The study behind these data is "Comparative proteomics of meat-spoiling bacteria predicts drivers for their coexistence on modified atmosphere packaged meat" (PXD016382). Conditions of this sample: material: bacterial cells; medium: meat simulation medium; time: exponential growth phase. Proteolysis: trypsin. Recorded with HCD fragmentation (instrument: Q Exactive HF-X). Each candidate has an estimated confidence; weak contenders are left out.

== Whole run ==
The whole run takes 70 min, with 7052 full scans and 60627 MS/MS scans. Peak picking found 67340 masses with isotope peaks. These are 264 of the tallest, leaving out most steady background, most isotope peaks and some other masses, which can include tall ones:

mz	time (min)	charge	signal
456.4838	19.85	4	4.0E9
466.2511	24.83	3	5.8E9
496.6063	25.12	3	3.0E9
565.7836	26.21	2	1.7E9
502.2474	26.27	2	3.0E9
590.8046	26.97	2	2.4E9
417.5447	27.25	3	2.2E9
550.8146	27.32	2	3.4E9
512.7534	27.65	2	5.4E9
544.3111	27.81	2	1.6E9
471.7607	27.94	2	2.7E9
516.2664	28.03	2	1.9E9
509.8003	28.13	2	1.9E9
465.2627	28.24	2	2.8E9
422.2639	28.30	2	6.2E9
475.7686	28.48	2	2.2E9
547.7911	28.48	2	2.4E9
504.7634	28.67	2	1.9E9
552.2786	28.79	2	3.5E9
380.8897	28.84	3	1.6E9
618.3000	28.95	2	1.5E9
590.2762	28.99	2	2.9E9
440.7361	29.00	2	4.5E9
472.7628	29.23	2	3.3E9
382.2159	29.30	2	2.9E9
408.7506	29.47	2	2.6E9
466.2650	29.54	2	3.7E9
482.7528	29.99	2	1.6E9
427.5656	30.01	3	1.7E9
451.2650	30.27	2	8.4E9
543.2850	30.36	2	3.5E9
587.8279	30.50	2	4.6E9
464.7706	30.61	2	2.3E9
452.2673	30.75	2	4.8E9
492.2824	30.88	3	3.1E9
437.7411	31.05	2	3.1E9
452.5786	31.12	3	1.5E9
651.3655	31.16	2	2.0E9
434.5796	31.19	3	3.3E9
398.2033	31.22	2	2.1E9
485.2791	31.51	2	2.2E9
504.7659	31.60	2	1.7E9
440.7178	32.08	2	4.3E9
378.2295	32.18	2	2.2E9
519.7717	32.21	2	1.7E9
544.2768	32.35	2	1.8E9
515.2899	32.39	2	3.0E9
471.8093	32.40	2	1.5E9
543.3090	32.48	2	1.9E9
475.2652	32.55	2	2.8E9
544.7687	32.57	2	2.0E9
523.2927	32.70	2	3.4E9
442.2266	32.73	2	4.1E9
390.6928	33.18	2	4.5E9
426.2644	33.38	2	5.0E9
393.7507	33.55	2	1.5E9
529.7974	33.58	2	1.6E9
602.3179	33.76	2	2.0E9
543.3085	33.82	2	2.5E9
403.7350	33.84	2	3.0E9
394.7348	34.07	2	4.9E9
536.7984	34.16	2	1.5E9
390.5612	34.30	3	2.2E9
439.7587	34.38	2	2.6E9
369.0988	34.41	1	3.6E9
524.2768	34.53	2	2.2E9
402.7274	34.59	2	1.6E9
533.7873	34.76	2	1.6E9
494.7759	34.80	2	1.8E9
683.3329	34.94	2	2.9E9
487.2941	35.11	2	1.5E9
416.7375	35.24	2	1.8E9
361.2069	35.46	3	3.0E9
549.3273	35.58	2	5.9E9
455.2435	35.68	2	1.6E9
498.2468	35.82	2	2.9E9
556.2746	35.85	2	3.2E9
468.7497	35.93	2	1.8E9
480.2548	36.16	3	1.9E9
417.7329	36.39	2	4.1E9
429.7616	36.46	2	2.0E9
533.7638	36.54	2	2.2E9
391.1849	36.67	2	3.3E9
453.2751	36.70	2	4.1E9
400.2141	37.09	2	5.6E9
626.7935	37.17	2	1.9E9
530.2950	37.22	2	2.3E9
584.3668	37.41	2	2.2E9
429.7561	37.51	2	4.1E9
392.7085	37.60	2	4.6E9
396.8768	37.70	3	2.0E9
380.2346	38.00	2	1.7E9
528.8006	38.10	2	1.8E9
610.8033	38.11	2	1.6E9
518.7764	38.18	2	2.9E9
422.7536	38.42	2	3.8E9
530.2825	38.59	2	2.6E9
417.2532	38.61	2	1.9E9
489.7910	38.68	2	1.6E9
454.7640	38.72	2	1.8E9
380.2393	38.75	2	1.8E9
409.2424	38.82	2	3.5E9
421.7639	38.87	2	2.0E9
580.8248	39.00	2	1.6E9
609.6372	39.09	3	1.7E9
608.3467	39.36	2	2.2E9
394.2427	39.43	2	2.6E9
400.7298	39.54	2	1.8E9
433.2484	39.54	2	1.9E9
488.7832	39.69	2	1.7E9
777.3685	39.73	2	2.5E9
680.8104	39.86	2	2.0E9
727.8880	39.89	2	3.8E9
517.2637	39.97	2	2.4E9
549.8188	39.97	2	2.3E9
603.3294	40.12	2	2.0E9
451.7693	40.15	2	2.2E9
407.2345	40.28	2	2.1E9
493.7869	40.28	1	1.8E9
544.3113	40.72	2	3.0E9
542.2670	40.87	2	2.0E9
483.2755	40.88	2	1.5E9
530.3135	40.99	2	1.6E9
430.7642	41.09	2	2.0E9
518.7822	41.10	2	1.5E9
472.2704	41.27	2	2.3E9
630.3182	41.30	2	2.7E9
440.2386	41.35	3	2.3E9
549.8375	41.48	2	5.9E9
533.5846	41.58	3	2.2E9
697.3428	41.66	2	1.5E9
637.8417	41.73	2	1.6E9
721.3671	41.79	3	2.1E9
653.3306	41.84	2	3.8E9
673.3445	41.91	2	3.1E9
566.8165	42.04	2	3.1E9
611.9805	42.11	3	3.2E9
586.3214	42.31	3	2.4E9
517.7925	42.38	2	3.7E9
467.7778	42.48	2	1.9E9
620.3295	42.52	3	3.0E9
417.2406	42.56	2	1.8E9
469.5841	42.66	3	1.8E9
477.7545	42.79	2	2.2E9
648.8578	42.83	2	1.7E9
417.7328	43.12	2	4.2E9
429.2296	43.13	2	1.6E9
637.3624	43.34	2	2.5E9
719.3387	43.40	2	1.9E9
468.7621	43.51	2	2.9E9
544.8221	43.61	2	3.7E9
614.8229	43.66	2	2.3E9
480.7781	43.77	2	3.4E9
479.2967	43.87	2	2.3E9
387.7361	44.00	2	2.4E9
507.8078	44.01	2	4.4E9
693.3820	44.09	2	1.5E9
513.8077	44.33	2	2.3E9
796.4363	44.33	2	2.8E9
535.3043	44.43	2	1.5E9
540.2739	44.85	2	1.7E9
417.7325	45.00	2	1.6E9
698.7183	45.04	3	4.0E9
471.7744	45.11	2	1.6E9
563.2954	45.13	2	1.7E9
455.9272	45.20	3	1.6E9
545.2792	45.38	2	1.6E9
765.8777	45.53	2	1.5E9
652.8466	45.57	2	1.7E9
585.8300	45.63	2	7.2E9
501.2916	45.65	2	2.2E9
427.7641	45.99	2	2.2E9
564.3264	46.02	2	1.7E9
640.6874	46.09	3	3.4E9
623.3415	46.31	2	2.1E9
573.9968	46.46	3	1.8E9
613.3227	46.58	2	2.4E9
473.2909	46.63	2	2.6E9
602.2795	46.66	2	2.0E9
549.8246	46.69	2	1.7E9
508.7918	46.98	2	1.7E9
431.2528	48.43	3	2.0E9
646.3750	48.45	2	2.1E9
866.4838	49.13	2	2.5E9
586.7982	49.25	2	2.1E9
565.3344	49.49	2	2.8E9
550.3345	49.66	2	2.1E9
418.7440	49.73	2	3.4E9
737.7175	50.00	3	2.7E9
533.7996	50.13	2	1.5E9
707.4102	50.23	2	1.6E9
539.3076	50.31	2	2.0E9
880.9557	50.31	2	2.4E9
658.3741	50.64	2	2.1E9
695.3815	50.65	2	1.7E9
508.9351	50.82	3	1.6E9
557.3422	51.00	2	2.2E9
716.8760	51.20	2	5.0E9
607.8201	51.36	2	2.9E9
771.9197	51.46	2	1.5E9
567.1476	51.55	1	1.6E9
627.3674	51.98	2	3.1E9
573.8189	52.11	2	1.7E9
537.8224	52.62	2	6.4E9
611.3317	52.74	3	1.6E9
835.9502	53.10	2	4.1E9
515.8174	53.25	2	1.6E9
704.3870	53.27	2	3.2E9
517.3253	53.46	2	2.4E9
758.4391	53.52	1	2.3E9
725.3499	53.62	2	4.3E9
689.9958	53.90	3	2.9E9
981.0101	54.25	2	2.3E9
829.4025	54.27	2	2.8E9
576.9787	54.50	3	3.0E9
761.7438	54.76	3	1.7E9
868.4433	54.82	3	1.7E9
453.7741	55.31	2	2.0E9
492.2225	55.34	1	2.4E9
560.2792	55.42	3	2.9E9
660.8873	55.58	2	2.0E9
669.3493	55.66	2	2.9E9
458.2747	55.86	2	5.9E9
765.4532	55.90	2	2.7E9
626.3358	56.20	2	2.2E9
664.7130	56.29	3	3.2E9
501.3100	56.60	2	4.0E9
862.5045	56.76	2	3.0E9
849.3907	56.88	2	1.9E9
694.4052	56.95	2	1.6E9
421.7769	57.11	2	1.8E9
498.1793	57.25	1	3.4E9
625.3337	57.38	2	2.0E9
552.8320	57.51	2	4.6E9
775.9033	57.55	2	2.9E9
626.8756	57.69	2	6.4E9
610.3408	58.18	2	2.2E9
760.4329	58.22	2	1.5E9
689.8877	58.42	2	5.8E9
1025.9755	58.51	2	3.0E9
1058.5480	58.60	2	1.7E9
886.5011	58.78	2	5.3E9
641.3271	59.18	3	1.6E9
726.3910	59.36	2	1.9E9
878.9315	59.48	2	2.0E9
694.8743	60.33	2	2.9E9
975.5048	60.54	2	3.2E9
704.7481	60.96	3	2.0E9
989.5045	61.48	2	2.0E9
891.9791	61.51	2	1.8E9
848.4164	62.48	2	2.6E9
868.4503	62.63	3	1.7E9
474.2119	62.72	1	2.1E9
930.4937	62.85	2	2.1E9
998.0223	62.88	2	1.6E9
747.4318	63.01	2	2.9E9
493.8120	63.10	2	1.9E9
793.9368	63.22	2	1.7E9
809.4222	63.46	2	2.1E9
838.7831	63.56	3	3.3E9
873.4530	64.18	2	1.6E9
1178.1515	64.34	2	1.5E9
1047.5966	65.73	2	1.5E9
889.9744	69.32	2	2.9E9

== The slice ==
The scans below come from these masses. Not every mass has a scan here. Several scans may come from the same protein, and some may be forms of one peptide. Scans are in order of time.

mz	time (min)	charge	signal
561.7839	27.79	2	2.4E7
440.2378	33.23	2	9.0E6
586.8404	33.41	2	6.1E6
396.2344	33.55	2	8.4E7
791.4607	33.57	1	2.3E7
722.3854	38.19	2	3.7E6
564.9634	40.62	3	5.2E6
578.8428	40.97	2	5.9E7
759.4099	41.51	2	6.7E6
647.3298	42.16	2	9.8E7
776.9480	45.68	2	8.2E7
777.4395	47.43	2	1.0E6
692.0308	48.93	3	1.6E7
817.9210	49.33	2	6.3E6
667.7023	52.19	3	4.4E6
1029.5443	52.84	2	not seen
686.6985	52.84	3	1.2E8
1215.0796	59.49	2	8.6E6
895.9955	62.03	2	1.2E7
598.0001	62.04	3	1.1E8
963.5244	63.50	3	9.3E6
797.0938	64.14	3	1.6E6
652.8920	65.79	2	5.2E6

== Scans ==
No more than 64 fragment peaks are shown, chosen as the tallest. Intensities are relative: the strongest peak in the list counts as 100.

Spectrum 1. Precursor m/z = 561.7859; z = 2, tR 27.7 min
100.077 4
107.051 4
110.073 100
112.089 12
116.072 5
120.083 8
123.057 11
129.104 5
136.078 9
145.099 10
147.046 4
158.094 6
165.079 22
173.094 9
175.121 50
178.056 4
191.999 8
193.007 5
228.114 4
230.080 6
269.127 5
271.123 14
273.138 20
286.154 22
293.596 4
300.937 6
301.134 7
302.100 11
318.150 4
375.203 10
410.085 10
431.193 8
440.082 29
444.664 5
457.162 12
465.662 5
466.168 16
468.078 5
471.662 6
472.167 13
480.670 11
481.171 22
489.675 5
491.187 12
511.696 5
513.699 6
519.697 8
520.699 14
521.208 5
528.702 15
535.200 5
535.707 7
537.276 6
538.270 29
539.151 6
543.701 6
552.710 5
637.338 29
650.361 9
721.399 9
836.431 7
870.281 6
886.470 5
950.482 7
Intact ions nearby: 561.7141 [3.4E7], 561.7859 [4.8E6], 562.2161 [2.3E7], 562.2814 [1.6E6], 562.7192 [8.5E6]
Assignments: 537.276 = y5 | 650.361 = y6 | 721.399 = y7 | 836.431 = y8 | 173.094 = b2 | 129.104 = y1-H2O | 886.470 = y9-CH4SO | 269.127 = b3-H2O | 145.099 = a2
Putative IDs: {"ATNDALM[+15.9949]ATAK": 0.90}
Protein: SPFH domain-containing protein (KIJ07_06450, A0ABS7V524)

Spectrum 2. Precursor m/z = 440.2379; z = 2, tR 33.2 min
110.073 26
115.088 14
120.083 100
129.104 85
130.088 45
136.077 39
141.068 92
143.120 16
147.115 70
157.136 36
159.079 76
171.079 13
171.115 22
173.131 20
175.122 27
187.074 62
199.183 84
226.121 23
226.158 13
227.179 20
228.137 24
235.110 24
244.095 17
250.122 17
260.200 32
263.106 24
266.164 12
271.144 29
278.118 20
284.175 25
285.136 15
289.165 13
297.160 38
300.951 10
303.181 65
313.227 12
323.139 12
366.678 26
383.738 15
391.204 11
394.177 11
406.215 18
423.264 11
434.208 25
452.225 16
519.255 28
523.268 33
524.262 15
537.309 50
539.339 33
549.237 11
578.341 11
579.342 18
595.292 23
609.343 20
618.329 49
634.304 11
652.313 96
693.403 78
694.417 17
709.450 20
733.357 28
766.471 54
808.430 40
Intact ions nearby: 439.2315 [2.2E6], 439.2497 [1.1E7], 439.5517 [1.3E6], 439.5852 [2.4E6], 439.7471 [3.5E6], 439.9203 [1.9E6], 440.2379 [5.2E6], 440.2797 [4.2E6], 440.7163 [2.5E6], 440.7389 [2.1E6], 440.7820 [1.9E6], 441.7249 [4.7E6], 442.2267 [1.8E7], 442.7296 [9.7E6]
Assignments: 147.115 = y1 | 260.200 = y2 | 423.264 = y3 | 537.309 = y4 | 693.403 = y6 | 808.430 = y7 | 187.074 = b2 | 244.095 = b3 | 733.357 = b7 | 129.104 = y1-H2O | 130.088 = y1-NH3 | 159.079 = a2 | 271.144 = int. GVN | 391.204 = int. NYI | 434.208 = int. GVNY | 136.077 = imm Y
Putative IDs: {"ADGVNYIK": 0.99}
Protein: ABC transporter permease (KII88_00305, A0AB35FX24)

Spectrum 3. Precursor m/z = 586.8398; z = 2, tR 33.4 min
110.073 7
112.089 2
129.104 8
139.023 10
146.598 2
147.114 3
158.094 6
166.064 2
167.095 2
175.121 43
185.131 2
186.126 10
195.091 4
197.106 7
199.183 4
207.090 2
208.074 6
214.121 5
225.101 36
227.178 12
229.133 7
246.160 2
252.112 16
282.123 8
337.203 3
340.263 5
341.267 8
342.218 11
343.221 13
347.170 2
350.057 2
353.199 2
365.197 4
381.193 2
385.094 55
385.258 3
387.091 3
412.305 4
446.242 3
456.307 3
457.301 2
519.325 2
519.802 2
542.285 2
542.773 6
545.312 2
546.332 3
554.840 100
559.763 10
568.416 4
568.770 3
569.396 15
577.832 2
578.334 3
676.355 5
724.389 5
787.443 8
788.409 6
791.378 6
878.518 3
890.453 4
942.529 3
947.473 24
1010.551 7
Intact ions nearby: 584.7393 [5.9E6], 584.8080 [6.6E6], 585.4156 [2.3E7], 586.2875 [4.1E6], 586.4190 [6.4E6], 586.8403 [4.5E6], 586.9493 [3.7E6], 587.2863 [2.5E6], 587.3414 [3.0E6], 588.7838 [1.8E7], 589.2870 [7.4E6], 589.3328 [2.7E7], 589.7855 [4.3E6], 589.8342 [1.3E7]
Assignments: none made
Putative IDs: no reliable match

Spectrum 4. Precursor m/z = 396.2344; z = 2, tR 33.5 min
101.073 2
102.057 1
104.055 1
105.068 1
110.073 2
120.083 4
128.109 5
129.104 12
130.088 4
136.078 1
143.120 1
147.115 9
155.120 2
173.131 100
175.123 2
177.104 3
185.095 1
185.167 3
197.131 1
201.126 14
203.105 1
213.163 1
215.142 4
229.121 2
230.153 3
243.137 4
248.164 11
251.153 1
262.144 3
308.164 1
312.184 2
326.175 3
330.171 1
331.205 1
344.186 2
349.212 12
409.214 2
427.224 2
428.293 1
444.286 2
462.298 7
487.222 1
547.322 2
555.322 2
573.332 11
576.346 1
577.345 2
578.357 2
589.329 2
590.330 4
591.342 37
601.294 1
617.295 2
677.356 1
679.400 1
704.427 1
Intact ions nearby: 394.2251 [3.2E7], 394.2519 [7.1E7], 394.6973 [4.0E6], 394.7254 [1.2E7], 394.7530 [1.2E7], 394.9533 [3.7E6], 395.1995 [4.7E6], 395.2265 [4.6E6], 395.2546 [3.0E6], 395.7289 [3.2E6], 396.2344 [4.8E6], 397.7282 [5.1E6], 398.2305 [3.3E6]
Assignments: 147.115 = y1 | 248.164 = y2 | 349.212 = y3 | 462.298 = y4 | 591.342 = y5 | 704.427 = y6 | 201.126 = b2 | 330.171 = b3 | 129.104 = y1-H2O | 130.088 = y1-NH3 | 230.153 = y2-H2O | 331.205 = y3-H2O | 444.286 = y4-H2O | 573.332 = y5-H2O | 173.131 = a2 | 185.095 = int. TT-H2O | 197.131 = int. LT-H2O | 203.105 = int. TT | 215.142 = int. LT | 243.137 = int. IE | 326.175 = int. ELT-H2O | 344.186 = int. ELT | 102.057 = imm E
Putative IDs: {"SIELTTK": 0.95}
Protein: SPFH domain-containing protein (KIJ07_06450, A0ABS7V524)

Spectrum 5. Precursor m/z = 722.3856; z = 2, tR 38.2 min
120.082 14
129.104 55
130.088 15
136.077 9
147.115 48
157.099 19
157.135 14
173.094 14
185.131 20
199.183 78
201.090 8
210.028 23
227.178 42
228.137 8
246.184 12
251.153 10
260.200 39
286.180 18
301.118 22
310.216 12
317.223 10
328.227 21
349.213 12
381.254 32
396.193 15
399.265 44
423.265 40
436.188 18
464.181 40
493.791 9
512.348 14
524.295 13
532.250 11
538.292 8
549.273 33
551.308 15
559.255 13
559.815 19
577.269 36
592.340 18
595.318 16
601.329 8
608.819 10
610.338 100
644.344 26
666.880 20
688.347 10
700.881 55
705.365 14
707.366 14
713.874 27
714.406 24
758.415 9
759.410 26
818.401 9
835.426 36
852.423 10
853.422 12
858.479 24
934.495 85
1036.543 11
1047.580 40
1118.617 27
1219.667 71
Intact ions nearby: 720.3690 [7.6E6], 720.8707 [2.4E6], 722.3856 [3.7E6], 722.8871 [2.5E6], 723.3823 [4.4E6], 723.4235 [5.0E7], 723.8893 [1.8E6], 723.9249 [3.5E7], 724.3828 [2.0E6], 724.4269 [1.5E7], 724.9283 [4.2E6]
Assignments: none made
Putative IDs: no reliable match

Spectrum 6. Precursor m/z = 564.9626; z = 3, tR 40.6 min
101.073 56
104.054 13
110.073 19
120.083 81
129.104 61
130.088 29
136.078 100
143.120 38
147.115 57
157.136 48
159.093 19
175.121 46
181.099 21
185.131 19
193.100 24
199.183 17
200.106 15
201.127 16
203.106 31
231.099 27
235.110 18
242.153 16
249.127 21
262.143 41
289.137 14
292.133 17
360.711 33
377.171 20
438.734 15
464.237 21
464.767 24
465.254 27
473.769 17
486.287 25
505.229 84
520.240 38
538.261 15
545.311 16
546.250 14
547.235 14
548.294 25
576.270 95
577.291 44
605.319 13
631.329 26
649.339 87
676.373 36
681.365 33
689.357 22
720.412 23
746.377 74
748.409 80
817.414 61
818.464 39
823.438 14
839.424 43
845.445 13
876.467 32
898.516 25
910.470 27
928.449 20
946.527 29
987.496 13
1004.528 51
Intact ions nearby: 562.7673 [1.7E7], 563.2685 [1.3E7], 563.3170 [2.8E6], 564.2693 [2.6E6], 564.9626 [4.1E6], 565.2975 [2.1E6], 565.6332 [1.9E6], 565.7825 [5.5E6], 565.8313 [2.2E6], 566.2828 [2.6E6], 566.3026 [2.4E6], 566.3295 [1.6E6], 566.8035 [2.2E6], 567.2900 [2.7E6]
Assignments: 147.115 = y1 | 262.143 = y2 | 377.171 = y3 | 505.229 = y5 | 576.270 = y6 | 689.357 = y7 | 746.377 = y8 | 817.414 = y9 | 548.294 = b4 | 649.339 = b5 | 748.409 = b6 | 876.467 = b7 | 438.734 = b7 2+ | 1004.528 = b9 | 129.104 = y1-H2O | 130.088 = y1-NH3 | 928.449 = y10-NH3 | 464.237 = y10-H2O 2+ | 631.329 = b5-H2O | 465.254 = b8-H2O 2+ | 987.496 = b9-NH3 | 720.412 = a6 | 157.136 = int. LA-CO | 185.131 = int. LA | 200.106 = int. QA | 201.127 = int. TV | 242.153 = int. AGL | 101.073 = imm Q | 136.078 = imm Y
Putative IDs: {"YRIDTVQAGLAGADDK": 0.99}
Protein: SPFH domain-containing protein (KIJ07_06450, A0ABS7V524)

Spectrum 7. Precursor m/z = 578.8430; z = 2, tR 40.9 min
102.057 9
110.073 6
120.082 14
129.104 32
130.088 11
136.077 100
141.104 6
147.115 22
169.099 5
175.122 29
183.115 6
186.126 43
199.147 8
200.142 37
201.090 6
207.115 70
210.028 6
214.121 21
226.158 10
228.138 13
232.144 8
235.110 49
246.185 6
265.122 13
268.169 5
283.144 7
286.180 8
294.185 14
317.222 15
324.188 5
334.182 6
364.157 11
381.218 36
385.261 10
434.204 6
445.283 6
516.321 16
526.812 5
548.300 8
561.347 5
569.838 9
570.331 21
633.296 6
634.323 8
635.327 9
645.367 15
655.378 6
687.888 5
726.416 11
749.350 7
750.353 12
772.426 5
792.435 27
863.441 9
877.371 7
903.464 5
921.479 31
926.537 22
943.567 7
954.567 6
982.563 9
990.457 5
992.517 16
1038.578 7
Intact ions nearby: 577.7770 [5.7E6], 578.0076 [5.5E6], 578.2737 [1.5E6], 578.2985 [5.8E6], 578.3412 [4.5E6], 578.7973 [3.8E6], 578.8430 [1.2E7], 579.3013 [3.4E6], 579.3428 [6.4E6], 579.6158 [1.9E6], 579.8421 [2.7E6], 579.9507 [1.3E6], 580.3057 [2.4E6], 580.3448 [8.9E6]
Assignments: 175.122 = y1 | 385.261 = y3 | 943.567 = y8 | 214.121 = b2 | 772.426 = b7 | 982.563 = b9 | 655.378 = y5-NH3 | 726.416 = y6-NH3 | 926.537 = y8-NH3 | 283.144 = b3-H2O | 186.126 = a2 | 954.567 = a9 | 569.838 = precursor-H2O 2+ | 570.331 = precursor-NH3 2+
Putative IDs: {"NVSLAMRPLR": 0.35, "none of these": 0.65}
Protein: SPFH domain-containing protein (KIJ07_06450, A0ABS7V524), if the peptide is right
Probable second peptide in the scan: YAEFEAQGLK, charge 2, m/z 578.30; its peaks: 147.115 = y1 | 235.110 = b2 | 317.222 = y3 | 364.157 = b3 | 445.283 = y4 | 516.321 = y5 | 645.367 = y6 | 792.435 = y7 | 921.479 = y8 | 992.517 = y9

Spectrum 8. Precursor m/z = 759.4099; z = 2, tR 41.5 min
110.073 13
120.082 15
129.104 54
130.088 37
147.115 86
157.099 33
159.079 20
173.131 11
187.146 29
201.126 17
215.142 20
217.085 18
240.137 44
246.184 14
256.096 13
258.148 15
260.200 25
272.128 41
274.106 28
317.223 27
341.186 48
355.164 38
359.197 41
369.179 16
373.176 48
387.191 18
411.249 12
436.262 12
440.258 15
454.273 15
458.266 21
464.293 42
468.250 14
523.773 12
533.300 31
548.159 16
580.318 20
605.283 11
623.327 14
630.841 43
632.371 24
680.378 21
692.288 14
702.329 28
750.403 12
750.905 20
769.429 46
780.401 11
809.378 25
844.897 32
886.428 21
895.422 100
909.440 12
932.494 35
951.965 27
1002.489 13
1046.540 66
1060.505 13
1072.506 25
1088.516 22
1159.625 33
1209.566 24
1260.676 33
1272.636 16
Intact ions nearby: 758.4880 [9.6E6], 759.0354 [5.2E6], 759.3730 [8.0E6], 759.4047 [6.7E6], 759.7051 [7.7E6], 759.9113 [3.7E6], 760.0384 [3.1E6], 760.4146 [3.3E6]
Assignments: 147.115 = y1 | 246.184 = y2 | 317.223 = y3 | 533.300 = y5 | 632.371 = y6 | 769.429 = y7 | 932.494 = y8 | 1046.540 = y9 | 523.773 = y9 2+ | 1159.625 = y10 | 580.318 = y10 2+ | 1260.676 = y11 | 630.841 = y11 2+ | 680.378 = y12 2+ | 159.079 = b2 | 258.148 = b3 | 359.197 = b4 | 1272.636 = b12 | 129.104 = y1-H2O | 130.088 = y1-NH3 | 240.137 = b3-H2O | 341.186 = b4-H2O | 454.273 = b5-H2O | 750.403 = precursor-H2O 2+ | 750.905 = precursor-NH3 2+ | 173.131 = int. VT-CO | 187.146 = int. TL-CO | 201.126 = int. VT | 215.142 = int. TL | 217.085 = int. TD | 387.191 = int. VTDA | 110.073 = imm H
Putative IDs: {"ASVTLNYHVTDAVK": 0.99}
Protein: SPFH domain-containing protein (KIJ07_06450, A0ABS7V524)
Probable second peptide in the scan: VGDTITAVDGHHYENSDGFIK, charge 3, m/z 759.03; its peaks: 157.099 = b2 | 260.200 = y2 | 272.128 = b3 | 373.176 = b4 | 464.293 = y4 | 780.401 = y7 | 909.440 = y8 | 1072.506 = y9 | 1209.566 = y10

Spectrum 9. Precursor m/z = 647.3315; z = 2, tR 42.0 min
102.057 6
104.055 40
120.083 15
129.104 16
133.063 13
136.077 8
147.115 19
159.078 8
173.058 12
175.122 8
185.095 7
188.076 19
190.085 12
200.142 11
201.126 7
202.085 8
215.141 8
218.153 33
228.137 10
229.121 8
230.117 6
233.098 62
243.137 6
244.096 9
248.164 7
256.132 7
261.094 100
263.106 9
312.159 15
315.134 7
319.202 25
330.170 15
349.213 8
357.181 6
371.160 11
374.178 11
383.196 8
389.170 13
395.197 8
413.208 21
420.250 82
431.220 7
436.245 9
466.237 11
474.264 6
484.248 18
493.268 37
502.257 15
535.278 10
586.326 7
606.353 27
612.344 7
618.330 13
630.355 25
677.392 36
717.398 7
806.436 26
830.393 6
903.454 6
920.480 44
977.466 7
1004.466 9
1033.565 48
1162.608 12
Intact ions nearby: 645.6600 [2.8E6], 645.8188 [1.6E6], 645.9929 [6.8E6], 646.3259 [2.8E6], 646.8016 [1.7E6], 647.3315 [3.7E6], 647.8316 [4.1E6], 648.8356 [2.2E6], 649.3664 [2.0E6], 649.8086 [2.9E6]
Assignments: 147.115 = y1 | 248.164 = y2 | 349.213 = y3 | 436.245 = y4 | 493.268 = y5 | 606.353 = y6 | 677.392 = y7 | 806.436 = y8 | 920.480 = y9 | 1033.565 = y10 | 1162.608 = y11 | 261.094 = b2 | 374.178 = b3 | 129.104 = y1-H2O | 903.454 = y9-NH3 | 233.098 = a2 | 200.142 = int. LN-CO | 215.141 = int. EL-CO | 228.137 = int. LN | 243.137 = int. EL | 244.096 = int. NE | 315.134 = int. NEA | 357.181 = int. ELN | 102.057 = imm E | 104.055 = imm M
Putative IDs: {"MELNEALGSTTK": 0.99}
Protein: SPFH domain-containing protein (KIJ07_06450, A0ABS7V524)

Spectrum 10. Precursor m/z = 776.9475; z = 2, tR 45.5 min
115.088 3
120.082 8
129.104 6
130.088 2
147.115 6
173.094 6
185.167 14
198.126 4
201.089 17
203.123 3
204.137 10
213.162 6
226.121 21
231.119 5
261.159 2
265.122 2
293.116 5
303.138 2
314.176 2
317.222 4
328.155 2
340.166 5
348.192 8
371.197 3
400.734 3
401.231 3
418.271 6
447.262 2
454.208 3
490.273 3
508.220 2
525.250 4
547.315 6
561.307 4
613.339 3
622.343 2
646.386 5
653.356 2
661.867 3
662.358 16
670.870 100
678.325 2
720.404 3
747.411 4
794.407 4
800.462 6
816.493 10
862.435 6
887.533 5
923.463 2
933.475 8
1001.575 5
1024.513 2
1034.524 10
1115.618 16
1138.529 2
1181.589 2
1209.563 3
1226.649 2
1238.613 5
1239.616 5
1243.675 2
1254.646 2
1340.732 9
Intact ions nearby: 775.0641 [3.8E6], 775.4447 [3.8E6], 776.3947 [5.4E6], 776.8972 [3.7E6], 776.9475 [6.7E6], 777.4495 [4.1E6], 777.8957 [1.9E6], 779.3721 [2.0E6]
Assignments: 147.115 = y1 | 204.137 = y2 | 317.222 = y3 | 418.271 = y4 | 547.315 = y5 | 646.386 = y6 | 816.493 = y8 | 887.533 = y9 | 1001.575 = y10 | 1115.618 = y11 | 1243.675 = y12 | 622.343 = y12 2+ | 1340.732 = y13 | 670.870 = y13 2+ | 720.404 = y14 2+ | 213.162 = b2 | 129.104 = y1-H2O | 130.088 = y1-NH3 | 1226.649 = y12-NH3 | 613.339 = y12-H2O 2+ | 661.867 = y13-H2O 2+ | 662.358 = y13-NH3 2+ | 185.167 = a2 | 198.126 = int. PQ-CO | 226.121 = int. PQ | 340.166 = int. PQN | 454.208 = int. PQNN | 525.250 = int. PQNNA
Putative IDs: {"IVPQNNAGLVETLGK": 0.99}
Protein: SPFH domain-containing protein (KIJ07_06450, A0ABS7V524)
Probable second peptide in the scan: AELGFTADSVNVSNK, charge 2, m/z 776.39; its peaks: 201.089 = b2 | 261.159 = y2 | 314.176 = b3 | 348.192 = y3 | 371.197 = b4 | 447.262 = y4 | 561.307 = y5 | 747.411 = y7 | 862.435 = y8 | 933.475 = y9 | 1034.524 = y10 | 1181.589 = y11 | 1238.613 = y12

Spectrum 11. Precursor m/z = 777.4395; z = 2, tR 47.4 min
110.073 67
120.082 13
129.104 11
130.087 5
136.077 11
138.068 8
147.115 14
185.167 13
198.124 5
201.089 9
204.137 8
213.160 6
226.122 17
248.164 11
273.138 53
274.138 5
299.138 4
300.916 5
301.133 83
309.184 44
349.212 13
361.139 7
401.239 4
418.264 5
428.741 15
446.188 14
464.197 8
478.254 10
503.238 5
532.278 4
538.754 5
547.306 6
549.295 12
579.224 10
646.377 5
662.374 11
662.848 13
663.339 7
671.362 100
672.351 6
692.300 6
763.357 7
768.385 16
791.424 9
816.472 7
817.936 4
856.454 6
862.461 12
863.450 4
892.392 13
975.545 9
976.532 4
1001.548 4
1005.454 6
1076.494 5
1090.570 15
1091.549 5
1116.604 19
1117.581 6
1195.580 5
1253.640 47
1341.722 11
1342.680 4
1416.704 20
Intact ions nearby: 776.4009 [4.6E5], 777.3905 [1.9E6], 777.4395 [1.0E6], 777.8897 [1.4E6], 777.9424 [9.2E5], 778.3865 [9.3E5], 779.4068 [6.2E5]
Against scan 10, this peptide measures about 0.98 Da heavier. Recurring here: scan 10's b2, y1, y2, y4, y5 and y6. Shifted by that mass, divided by the ion's charge: that scan's y11 to 1116.604, y13 to 1341.722, y13 2+ to 671.362.
Assignments: 147.115 = y1 | 204.137 = y2 | 418.264 = y4 | 547.306 = y5 | 646.377 = y6 | 816.472 = y8 | 1001.548 = y10 | 1116.604 = y11 | 1341.722 = y13 | 671.362 = y13 2+ | 213.160 = b2 | 130.087 = y1-NH3 | 401.239 = y4-NH3 | 662.848 = y13-NH3 2+ | 185.167 = a2
Putative IDs: {"IVPQN[+0.9840]NAGLVETLGK": 0.85, "IVPQNN[+0.9840]AGLVETLGK": 0.15}
Positional isomers that this scan does not fully resolve.
Protein: SPFH domain-containing protein (KIJ07_06450, A0ABS7V524)

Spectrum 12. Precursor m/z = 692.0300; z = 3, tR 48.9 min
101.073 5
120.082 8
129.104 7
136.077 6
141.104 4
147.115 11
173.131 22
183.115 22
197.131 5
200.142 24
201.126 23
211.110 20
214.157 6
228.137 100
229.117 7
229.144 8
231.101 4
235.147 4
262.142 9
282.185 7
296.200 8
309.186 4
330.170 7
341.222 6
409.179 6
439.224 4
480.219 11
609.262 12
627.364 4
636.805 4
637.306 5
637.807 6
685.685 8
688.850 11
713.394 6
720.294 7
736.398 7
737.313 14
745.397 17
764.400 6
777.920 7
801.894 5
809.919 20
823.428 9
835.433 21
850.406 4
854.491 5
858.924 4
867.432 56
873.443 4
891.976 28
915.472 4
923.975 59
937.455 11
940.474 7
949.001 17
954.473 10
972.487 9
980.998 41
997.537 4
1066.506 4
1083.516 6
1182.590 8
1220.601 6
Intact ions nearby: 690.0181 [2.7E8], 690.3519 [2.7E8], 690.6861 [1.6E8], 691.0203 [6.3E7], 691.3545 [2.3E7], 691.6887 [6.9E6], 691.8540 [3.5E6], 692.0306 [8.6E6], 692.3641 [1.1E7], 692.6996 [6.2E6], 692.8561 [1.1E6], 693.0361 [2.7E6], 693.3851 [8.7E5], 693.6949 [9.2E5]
Assignments: 147.115 = y1 | 262.142 = y2 | 409.179 = y3 | 480.219 = y4 | 609.262 = y5 | 850.406 = y7 | 1220.601 = y11 | 688.850 = y12 2+ | 745.397 = y13 2+ | 809.919 = y14 2+ | 867.432 = y15 2+ | 923.975 = y16 2+ | 980.998 = y17 2+ | 228.137 = b2 | 341.222 = b3 | 854.491 = b7 | 129.104 = y1-H2O | 720.294 = y6-NH3 | 873.443 = y8-CH4SO | 713.394 = y13-CH4SO 2+ | 736.398 = y13-H2O 2+ | 777.920 = y14-CH4SO 2+ | 835.433 = y15-CH4SO 2+ | 858.924 = y15-NH3 2+ | 891.976 = y16-CH4SO 2+ | 949.001 = y17-CH4SO 2+ | 972.487 = y17-NH3 2+ | 211.110 = b2-NH3 | 439.224 = b4-NH3 | 200.142 = a2 | 101.073 = imm Q
Putative IDs: {"INIDELRPSVSIQEAM[+15.9949]DK": 0.99}
Protein: SPFH domain-containing protein (KIJ07_06450, A0ABS7V524)
Probable second peptide in the scan: VTVEMSPYDLTK, charge 2, m/z 691.85; its peaks: 201.126 = b2 | 823.428 = y7 | 954.473 = y8 | 1083.516 = y9 | 1182.590 = y10

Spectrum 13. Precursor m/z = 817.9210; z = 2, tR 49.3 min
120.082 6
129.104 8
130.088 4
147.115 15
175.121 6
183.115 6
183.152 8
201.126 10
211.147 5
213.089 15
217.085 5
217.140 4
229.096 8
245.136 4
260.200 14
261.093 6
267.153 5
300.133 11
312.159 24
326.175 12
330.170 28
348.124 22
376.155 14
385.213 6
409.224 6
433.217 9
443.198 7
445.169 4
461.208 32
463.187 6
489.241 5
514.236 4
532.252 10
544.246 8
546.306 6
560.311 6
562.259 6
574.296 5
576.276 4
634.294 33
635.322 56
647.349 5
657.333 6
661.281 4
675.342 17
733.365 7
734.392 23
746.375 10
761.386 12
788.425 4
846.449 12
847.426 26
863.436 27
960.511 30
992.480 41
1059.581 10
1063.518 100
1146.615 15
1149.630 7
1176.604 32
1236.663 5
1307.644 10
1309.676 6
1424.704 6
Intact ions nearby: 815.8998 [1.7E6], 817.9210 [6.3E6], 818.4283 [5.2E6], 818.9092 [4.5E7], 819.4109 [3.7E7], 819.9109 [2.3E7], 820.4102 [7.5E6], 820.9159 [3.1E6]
Assignments: 147.115 = y1 | 260.200 = y2 | 560.311 = y5 | 746.375 = y7 | 847.426 = y8 | 1059.581 = y10 | 1146.615 = y11 | 1309.676 = y12 | 1424.704 = y13 | 761.386 = y14 2+ | 211.147 = b2 | 326.175 = b3 | 489.241 = b4 | 576.276 = b5 | 675.342 = b6 | 788.425 = b7 | 960.511 = b9 | 129.104 = y1-H2O | 130.088 = y1-NH3 | 657.333 = b6-H2O | 183.152 = a2 | 647.349 = a6 | 376.155 = int. PDY | 463.187 = int. PDYS | 562.259 = int. PDYSV
Putative IDs: {"LPDYSVITADNADIK": 0.90}
Protein: SPFH domain-containing protein (KIJ07_06450, A0ABS7V524)

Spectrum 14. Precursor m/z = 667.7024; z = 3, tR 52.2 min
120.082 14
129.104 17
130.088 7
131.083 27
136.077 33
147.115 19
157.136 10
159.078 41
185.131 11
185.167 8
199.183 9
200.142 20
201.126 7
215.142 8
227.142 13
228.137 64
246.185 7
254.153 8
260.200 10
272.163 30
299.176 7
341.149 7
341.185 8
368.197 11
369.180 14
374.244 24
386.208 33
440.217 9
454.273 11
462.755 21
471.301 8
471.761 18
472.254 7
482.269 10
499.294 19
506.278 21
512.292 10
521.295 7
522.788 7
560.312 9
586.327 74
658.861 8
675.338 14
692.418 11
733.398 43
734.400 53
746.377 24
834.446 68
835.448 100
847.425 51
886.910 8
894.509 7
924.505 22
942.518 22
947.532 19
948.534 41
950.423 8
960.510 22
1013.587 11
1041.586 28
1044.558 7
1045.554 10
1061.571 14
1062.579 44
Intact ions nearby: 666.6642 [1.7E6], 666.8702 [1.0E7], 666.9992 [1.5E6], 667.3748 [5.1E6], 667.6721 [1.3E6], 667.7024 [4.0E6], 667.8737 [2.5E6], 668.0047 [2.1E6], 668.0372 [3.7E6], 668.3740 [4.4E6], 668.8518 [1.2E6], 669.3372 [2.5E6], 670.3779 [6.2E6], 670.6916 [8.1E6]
Compared with scan 13, this peptide measures about 366.26 Da heavier. Recurring here: scan 13's y1, y2, y5, y7 and y8. Shifted by that mass: scan 13's b3 to 692.418 (b6 here), b5 to 942.518 (b8 here), b6 to 1041.586 (b9 here).
Assignments: 147.115 = y1 | 260.200 = y2 | 560.312 = y5 | 675.338 = y6 | 746.377 = y7 | 847.425 = y8 | 960.510 = y9 | 692.418 = b6 | 942.518 = b8 | 471.761 = b8 2+ | 1041.586 = b9 | 521.295 = b9 2+ | 129.104 = y1-H2O | 130.088 = y1-NH3 | 924.505 = b8-H2O | 462.755 = b8-H2O 2+ | 512.292 = b9-H2O 2+ | 1013.587 = a9 | 136.077 = imm Y
Putative IDs: {"PLRLPDYSVITADNADIK": 0.99}
Protein: SPFH domain-containing protein (KIJ07_06450, A0ABS7V524)

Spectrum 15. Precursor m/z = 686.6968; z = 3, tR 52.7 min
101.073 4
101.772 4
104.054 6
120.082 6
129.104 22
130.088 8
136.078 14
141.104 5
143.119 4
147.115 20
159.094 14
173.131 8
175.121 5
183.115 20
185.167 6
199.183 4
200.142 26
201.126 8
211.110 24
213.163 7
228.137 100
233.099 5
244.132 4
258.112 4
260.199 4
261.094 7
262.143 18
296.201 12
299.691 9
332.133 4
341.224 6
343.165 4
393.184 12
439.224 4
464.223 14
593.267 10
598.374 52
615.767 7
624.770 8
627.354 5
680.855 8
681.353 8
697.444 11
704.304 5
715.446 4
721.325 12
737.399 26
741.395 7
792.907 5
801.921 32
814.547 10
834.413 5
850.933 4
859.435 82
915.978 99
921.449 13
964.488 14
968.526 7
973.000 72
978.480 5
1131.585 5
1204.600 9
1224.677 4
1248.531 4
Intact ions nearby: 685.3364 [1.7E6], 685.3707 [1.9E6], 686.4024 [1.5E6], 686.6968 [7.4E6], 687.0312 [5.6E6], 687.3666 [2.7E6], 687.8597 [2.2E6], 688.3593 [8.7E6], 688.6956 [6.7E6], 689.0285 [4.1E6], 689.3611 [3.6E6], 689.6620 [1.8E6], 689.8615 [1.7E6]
Compared with scan 12, this peptide measures about 16.00 Da lighter. The peaks in common include that scan's b2, b3, y1 and y2. Shifted by that mass: that scan's y3 to 393.184, y4 to 464.223, y5 to 593.267, y7 to 834.413, y11 to 1204.600.
Assignments: 147.115 = y1 | 262.143 = y2 | 393.184 = y3 | 464.223 = y4 | 593.267 = y5 | 721.325 = y6 | 834.413 = y7 | 921.449 = y8 | 1204.600 = y11 | 680.855 = y12 2+ | 737.399 = y13 2+ | 801.921 = y14 2+ | 859.435 = y15 2+ | 915.978 = y16 2+ | 973.000 = y17 2+ | 228.137 = b2 | 341.224 = b3 | 1224.677 = b11 | 129.104 = y1-H2O | 130.088 = y1-NH3 | 244.132 = y2-H2O | 704.304 = y6-NH3 | 964.488 = y17-NH3 2+ | 211.110 = b2-NH3 | 439.224 = b4-NH3 | 681.353 = b6-NH3 | 200.142 = a2 | 173.131 = int. SI-CO | 183.115 = int. SI-H2O | 201.126 = int. SI | 258.112 = int. QE | 332.133 = int. EAM | 343.165 = int. NID | 101.073 = imm Q | 104.054 = imm M
Putative IDs: {"INIDELRPSVSIQEAMDK": 0.99}
Protein: SPFH domain-containing protein (KIJ07_06450, A0ABS7V524)

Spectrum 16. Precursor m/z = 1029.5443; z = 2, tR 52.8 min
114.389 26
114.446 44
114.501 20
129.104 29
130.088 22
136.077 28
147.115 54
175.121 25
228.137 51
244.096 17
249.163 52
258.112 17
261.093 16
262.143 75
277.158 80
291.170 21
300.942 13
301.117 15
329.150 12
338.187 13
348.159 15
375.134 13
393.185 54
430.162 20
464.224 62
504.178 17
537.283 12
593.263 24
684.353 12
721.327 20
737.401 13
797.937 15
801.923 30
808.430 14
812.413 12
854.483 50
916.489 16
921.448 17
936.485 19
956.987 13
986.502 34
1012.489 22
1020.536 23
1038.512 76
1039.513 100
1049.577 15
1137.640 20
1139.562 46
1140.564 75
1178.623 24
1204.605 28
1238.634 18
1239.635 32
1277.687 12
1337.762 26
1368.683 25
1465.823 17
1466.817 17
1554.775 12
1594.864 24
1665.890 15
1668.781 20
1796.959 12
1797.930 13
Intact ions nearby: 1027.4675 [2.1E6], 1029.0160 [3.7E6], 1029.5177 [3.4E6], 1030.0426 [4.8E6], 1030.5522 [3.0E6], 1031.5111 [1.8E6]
Same neutral mass as scan 15, at another charge and at about the same time. Recurring here: that scan's y3, y4, y5, y6, y8, y11, y13 2+ and y14 2+.
Assignments: 147.115 = y1 | 262.143 = y2 | 393.185 = y3 | 464.224 = y4 | 593.263 = y5 | 721.327 = y6 | 921.448 = y8 | 1204.605 = y11 | 737.401 = y13 2+ | 801.923 = y14 2+ | 228.137 = b2 | 854.483 = b7 | 1137.640 = b10 | 1337.762 = b12 | 1465.823 = b13 | 1594.864 = b14 | 797.937 = b14 2+ | 1665.890 = b15 | 1796.959 = b16 | 129.104 = y1-H2O | 130.088 = y1-NH3 | 1020.536 = precursor-H2O 2+ | 329.150 = int. QEA | 1466.817 = b13 isotope
Putative IDs: {"INIDELRPSVSIQEAMDK": 0.99}
Protein: SPFH domain-containing protein (KIJ07_06450, A0ABS7V524)
Probable second peptide in the scan: MENEYNVEIQFEQIGSK, charge 2, m/z 1029.48; its peaks: 261.093 = b2 | 291.170 = y3 | 808.430 = y7 | 936.485 = y8 | 1049.577 = y9 | 1178.623 = y10 | 1277.687 = y11

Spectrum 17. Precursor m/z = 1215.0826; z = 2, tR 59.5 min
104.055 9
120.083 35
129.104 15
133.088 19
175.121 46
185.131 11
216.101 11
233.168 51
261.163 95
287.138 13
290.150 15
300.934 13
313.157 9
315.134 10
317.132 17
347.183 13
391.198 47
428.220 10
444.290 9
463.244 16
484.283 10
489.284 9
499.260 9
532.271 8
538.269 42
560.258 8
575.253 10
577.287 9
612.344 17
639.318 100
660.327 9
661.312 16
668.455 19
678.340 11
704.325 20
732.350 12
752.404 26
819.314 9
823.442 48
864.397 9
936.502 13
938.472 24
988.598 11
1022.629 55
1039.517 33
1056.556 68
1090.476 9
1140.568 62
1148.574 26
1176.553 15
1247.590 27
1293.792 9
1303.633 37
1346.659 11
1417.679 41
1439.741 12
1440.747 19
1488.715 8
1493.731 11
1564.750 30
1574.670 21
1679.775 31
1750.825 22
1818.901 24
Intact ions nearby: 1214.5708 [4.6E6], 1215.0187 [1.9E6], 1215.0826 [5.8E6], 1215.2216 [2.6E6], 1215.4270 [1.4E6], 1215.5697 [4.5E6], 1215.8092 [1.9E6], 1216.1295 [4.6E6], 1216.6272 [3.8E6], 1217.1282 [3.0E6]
Assignments: none made
Putative IDs: none found

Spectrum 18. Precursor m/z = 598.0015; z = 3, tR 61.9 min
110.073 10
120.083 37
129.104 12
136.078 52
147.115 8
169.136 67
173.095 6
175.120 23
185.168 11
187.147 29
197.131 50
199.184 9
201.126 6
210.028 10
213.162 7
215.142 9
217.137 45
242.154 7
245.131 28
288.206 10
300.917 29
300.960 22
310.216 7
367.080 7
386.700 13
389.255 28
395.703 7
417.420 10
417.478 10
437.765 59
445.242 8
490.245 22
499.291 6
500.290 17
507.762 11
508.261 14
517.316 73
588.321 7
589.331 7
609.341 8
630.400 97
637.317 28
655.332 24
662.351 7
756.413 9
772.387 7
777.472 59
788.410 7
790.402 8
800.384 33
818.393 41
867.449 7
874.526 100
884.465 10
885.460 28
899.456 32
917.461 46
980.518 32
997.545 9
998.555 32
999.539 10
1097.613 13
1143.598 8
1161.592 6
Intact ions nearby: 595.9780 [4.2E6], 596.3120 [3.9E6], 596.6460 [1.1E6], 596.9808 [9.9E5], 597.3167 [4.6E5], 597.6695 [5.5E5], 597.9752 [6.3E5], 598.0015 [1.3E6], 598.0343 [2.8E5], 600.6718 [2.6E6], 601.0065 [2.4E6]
Assignments: 175.120 = y1 | 288.206 = y2 | 389.255 = y3 | 517.316 = y4 | 630.400 = y5 | 777.472 = y6 | 874.526 = y7 | 437.765 = y7 2+ | 508.261 = b5 | 655.332 = b6 | 818.393 = b7 | 917.461 = b8 | 507.762 = b9 2+ | 1161.592 = b10 | 500.290 = y4-NH3 | 490.245 = b5-H2O | 637.317 = b6-H2O | 800.384 = b7-H2O | 899.456 = b8-H2O | 173.095 = a2 | 790.402 = a7 | 169.136 = int. VP-CO | 187.147 = int. TI-CO | 197.131 = int. VP | 215.142 = int. TI | 217.137 = int. PF-CO | 242.154 = int. LQ | 245.131 = int. PF | 110.073 = imm H | 120.083 = imm F | 136.078 = imm Y
Putative IDs: {"EAGLHFYVPFLQTIR isolated at M+1": 0.99}
Protein: SPFH domain-containing protein (KIJ07_06450, A0ABS7V524)

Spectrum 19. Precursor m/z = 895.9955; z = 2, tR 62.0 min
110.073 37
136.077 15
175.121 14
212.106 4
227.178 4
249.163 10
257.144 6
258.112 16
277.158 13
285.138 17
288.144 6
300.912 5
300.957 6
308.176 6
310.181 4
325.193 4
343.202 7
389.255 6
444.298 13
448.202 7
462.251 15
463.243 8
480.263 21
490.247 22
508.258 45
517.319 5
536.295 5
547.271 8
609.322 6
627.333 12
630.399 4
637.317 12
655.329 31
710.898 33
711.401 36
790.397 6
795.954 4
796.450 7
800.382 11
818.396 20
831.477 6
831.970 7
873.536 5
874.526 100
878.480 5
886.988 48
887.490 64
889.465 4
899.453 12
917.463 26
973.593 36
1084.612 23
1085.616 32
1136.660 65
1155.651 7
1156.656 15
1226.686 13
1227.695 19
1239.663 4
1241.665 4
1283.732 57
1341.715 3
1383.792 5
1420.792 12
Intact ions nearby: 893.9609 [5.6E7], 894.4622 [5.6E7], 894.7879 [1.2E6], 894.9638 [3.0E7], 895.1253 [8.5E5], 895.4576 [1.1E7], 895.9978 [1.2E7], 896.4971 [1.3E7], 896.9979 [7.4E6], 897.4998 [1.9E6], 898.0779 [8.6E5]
Assignments: 175.121 = y1 | 389.255 = y3 | 517.319 = y4 | 630.399 = y5 | 874.526 = y7 | 973.593 = y8 | 1136.660 = y9 | 1283.732 = y10 | 1420.792 = y11 | 710.898 = y11 2+ | 795.954 = y13 2+ | 831.477 = y14 2+ | 258.112 = b3 | 508.258 = b5 | 655.329 = b6 | 818.396 = b7 | 917.463 = b8 | 490.247 = b5-H2O | 637.317 = b6-H2O | 800.382 = b7-H2O | 899.453 = b8-H2O | 480.263 = a5 | 627.333 = a6 | 790.397 = a7 | 889.465 = a8 | 886.988 = precursor-H2O 2+ | 257.144 = int. HF-CO | 285.138 = int. HF | 308.176 = int. GLH | 325.193 = int. LQT-H2O | 343.202 = int. LQT | 448.202 = int. HFY | 547.271 = int. HFYV | 110.073 = imm H | 136.077 = imm Y | 711.401 = y11 2+ isotope | 796.450 = y13 2+ isotope | 887.490 = precursor-H2O 2+ isotope
Putative IDs: {"EAGLHFYVPFLQTIR": 0.99}
Protein: SPFH domain-containing protein (KIJ07_06450, A0ABS7V524)
Probable second peptide in the scan: YLMGVAAPDSLIDGVIR, charge 2, m/z 895.49; its peaks: 277.158 = b2 | 444.298 = y4 | 1084.612 = y10 | 1155.651 = y11 | 1226.686 = y12

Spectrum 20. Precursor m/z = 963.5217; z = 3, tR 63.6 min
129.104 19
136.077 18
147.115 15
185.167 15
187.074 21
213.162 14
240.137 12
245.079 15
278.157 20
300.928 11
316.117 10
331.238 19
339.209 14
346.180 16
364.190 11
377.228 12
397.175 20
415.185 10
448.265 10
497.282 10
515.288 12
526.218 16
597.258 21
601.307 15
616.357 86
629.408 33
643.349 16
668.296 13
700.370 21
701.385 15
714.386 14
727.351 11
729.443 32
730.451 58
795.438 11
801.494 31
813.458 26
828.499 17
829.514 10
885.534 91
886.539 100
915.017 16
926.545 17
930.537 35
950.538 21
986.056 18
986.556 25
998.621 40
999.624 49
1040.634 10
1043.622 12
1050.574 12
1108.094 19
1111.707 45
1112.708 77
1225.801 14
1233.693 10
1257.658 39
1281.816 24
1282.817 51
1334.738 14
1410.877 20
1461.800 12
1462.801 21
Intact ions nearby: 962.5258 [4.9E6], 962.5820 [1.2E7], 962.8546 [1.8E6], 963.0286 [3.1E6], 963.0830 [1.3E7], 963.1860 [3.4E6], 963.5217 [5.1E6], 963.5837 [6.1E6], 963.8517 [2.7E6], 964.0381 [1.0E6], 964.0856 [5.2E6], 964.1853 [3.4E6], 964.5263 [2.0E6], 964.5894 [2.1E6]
Assignments: none made
Putative IDs: no reliable match

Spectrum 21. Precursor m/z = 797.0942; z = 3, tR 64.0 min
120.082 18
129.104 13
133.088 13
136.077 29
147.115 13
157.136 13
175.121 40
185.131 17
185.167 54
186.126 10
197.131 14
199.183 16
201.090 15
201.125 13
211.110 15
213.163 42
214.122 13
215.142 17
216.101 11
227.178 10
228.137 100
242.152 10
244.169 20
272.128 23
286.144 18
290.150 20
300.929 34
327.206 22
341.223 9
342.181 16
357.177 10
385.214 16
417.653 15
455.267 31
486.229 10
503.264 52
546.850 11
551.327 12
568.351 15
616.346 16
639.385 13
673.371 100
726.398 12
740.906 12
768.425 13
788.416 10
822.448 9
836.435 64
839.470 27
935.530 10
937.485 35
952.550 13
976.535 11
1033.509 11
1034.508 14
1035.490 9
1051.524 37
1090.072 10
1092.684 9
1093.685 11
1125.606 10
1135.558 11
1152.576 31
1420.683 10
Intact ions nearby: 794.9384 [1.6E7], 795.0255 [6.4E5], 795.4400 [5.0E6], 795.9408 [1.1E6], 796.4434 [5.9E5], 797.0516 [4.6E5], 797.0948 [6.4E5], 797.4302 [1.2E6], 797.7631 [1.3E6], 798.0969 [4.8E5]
Assignments: 175.121 = y1 | 290.150 = y2 | 503.264 = y4 | 616.346 = y5 | 673.371 = y6 | 836.435 = y7 | 937.485 = y8 | 1051.524 = y9 | 1152.576 = y10 | 228.137 = b2 | 327.206 = b3 | 455.267 = b4 | 568.351 = b5 | 639.385 = b6 | 768.425 = b7 | 839.470 = b8 | 952.550 = b9 | 486.229 = y4-NH3 | 1033.509 = y9-H2O | 1034.508 = y9-NH3 | 1135.558 = y10-NH3 | 1420.683 = y13-NH3 | 211.110 = b2-NH3 | 551.327 = b5-NH3 | 822.448 = b8-NH3 | 935.530 = b9-NH3 | 157.136 = int. LA-CO | 185.131 = int. LA | 186.126 = int. NV-CO | 197.131 = int. LT-H2O | 201.090 = int. AE | 214.122 = int. NV | 215.142 = int. LT | 216.101 = int. TN | 242.152 = int. QL | 272.128 = int. AEA | 286.144 = int. IGD | 341.223 = int. VQL | 342.181 = int. NVQ | 385.214 = int. LAEA | 136.077 = imm Y
Putative IDs: {"INVQLAEAIGDLTNTYGINVDR": 0.99}
Protein: SPFH domain-containing protein (KIJ07_06450, A0ABS7V524)

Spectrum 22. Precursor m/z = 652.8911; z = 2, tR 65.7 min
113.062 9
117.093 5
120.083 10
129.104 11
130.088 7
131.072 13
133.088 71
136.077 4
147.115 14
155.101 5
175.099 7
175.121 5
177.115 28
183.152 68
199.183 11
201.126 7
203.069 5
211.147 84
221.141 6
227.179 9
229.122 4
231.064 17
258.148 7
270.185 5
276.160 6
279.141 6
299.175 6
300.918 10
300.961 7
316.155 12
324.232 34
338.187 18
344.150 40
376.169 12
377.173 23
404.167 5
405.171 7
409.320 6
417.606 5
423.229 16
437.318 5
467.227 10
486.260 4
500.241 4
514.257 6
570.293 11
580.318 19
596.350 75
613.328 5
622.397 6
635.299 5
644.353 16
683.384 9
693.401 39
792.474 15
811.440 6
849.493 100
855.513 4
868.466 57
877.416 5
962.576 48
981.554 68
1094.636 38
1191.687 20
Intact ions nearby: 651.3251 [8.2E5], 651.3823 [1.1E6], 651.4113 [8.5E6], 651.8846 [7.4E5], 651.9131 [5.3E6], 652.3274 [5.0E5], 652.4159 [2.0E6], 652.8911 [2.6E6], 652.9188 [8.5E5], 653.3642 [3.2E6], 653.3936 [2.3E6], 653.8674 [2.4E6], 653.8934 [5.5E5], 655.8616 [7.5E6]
Assignments: 147.115 = y1 | 276.160 = y2 | 423.229 = y3 | 570.293 = y4 | 683.384 = y5 | 811.440 = y6 | 868.466 = y7 | 981.554 = y8 | 1094.636 = y9 | 1191.687 = y10 | 596.350 = y10 2+ | 211.147 = b2 | 324.232 = b3 | 437.318 = b4 | 622.397 = b6 | 129.104 = y1-H2O | 130.088 = y1-NH3 | 258.148 = y2-H2O | 183.152 = a2 | 409.320 = a4 | 199.183 = int. LL-CO | 227.179 = int. LL | 299.175 = int. LGQ | 120.083 = imm F
Putative IDs: {"IPLLGQLFFEK": 0.99}
Protein: ABC transporter permease (KII88_00305, A0AB35FX24)
Probable second peptide in the scan: DDILGVILEYR, charge 2, m/z 653.36; its peaks: 175.121 = y1 | 231.064 = b2 | 338.187 = y2 | 344.150 = b3 | 514.257 = b5 | 580.318 = y4 | 613.328 = b6 | 693.401 = y5 | 792.474 = y6 | 849.493 = y7 | 962.576 = y8

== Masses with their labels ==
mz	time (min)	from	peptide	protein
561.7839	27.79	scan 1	ATNDALM[+15.9949]ATAK	SPFH domain-containing protein (A0ABS7V524)
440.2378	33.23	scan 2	ADGVNYIK	ABC transporter permease (A0AB35FX24)
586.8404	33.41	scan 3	not assigned	-
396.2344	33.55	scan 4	SIELTTK	SPFH domain-containing protein (A0ABS7V524)
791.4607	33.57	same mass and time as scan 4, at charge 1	SIELTTK	SPFH domain-containing protein (A0ABS7V524)
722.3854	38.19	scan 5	not assigned	-
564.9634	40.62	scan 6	YRIDTVQAGLAGADDK	SPFH domain-containing protein (A0ABS7V524)
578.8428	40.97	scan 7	NVSLAMRPLR (only a guess)	SPFH domain-containing protein (A0ABS7V524), if the peptide is right
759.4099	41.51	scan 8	ASVTLNYHVTDAVK	SPFH domain-containing protein (A0ABS7V524)
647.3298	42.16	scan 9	MELNEALGSTTK	SPFH domain-containing protein (A0ABS7V524)
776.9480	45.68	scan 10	IVPQNNAGLVETLGK	SPFH domain-containing protein (A0ABS7V524)
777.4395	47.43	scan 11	IVPQN[+0.9840]NAGLVETLGK (site uncertain)	SPFH domain-containing protein (A0ABS7V524)
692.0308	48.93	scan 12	INIDELRPSVSIQEAM[+15.9949]DK	SPFH domain-containing protein (A0ABS7V524)
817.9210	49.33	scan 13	LPDYSVITADNADIK	SPFH domain-containing protein (A0ABS7V524)
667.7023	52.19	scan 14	PLRLPDYSVITADNADIK	SPFH domain-containing protein (A0ABS7V524)
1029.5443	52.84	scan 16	INIDELRPSVSIQEAMDK	SPFH domain-containing protein (A0ABS7V524)
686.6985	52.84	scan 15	INIDELRPSVSIQEAMDK	SPFH domain-containing protein (A0ABS7V524)
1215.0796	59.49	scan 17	not assigned	-
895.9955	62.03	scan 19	EAGLHFYVPFLQTIR	SPFH domain-containing protein (A0ABS7V524)
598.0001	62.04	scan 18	EAGLHFYVPFLQTIR isolated at M+1	SPFH domain-containing protein (A0ABS7V524)
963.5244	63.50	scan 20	not assigned	-
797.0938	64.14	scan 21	INVQLAEAIGDLTNTYGINVDR	SPFH domain-containing protein (A0ABS7V524)
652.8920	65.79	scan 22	IPLLGQLFFEK	ABC transporter permease (A0AB35FX24)

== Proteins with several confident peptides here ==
- Scans 1, 4, 6, 8, 9, 10, 11, 12, 13, 14, 15, 16, 18, 19 and 21: 11 peptides of SPFH domain-containing protein (KIJ07_06450, A0ABS7V524). These scans cover residues 6-20, 26-40, 48-79, 106-157, 178-195 and 210-225 of its 271 residues. Scan 7 may belong here too.
- Scans 2 and 22: 2 peptides of ABC transporter permease (KII88_00305, A0AB35FX24). These scans cover residues 143-153 and 309-316 of its 318 residues.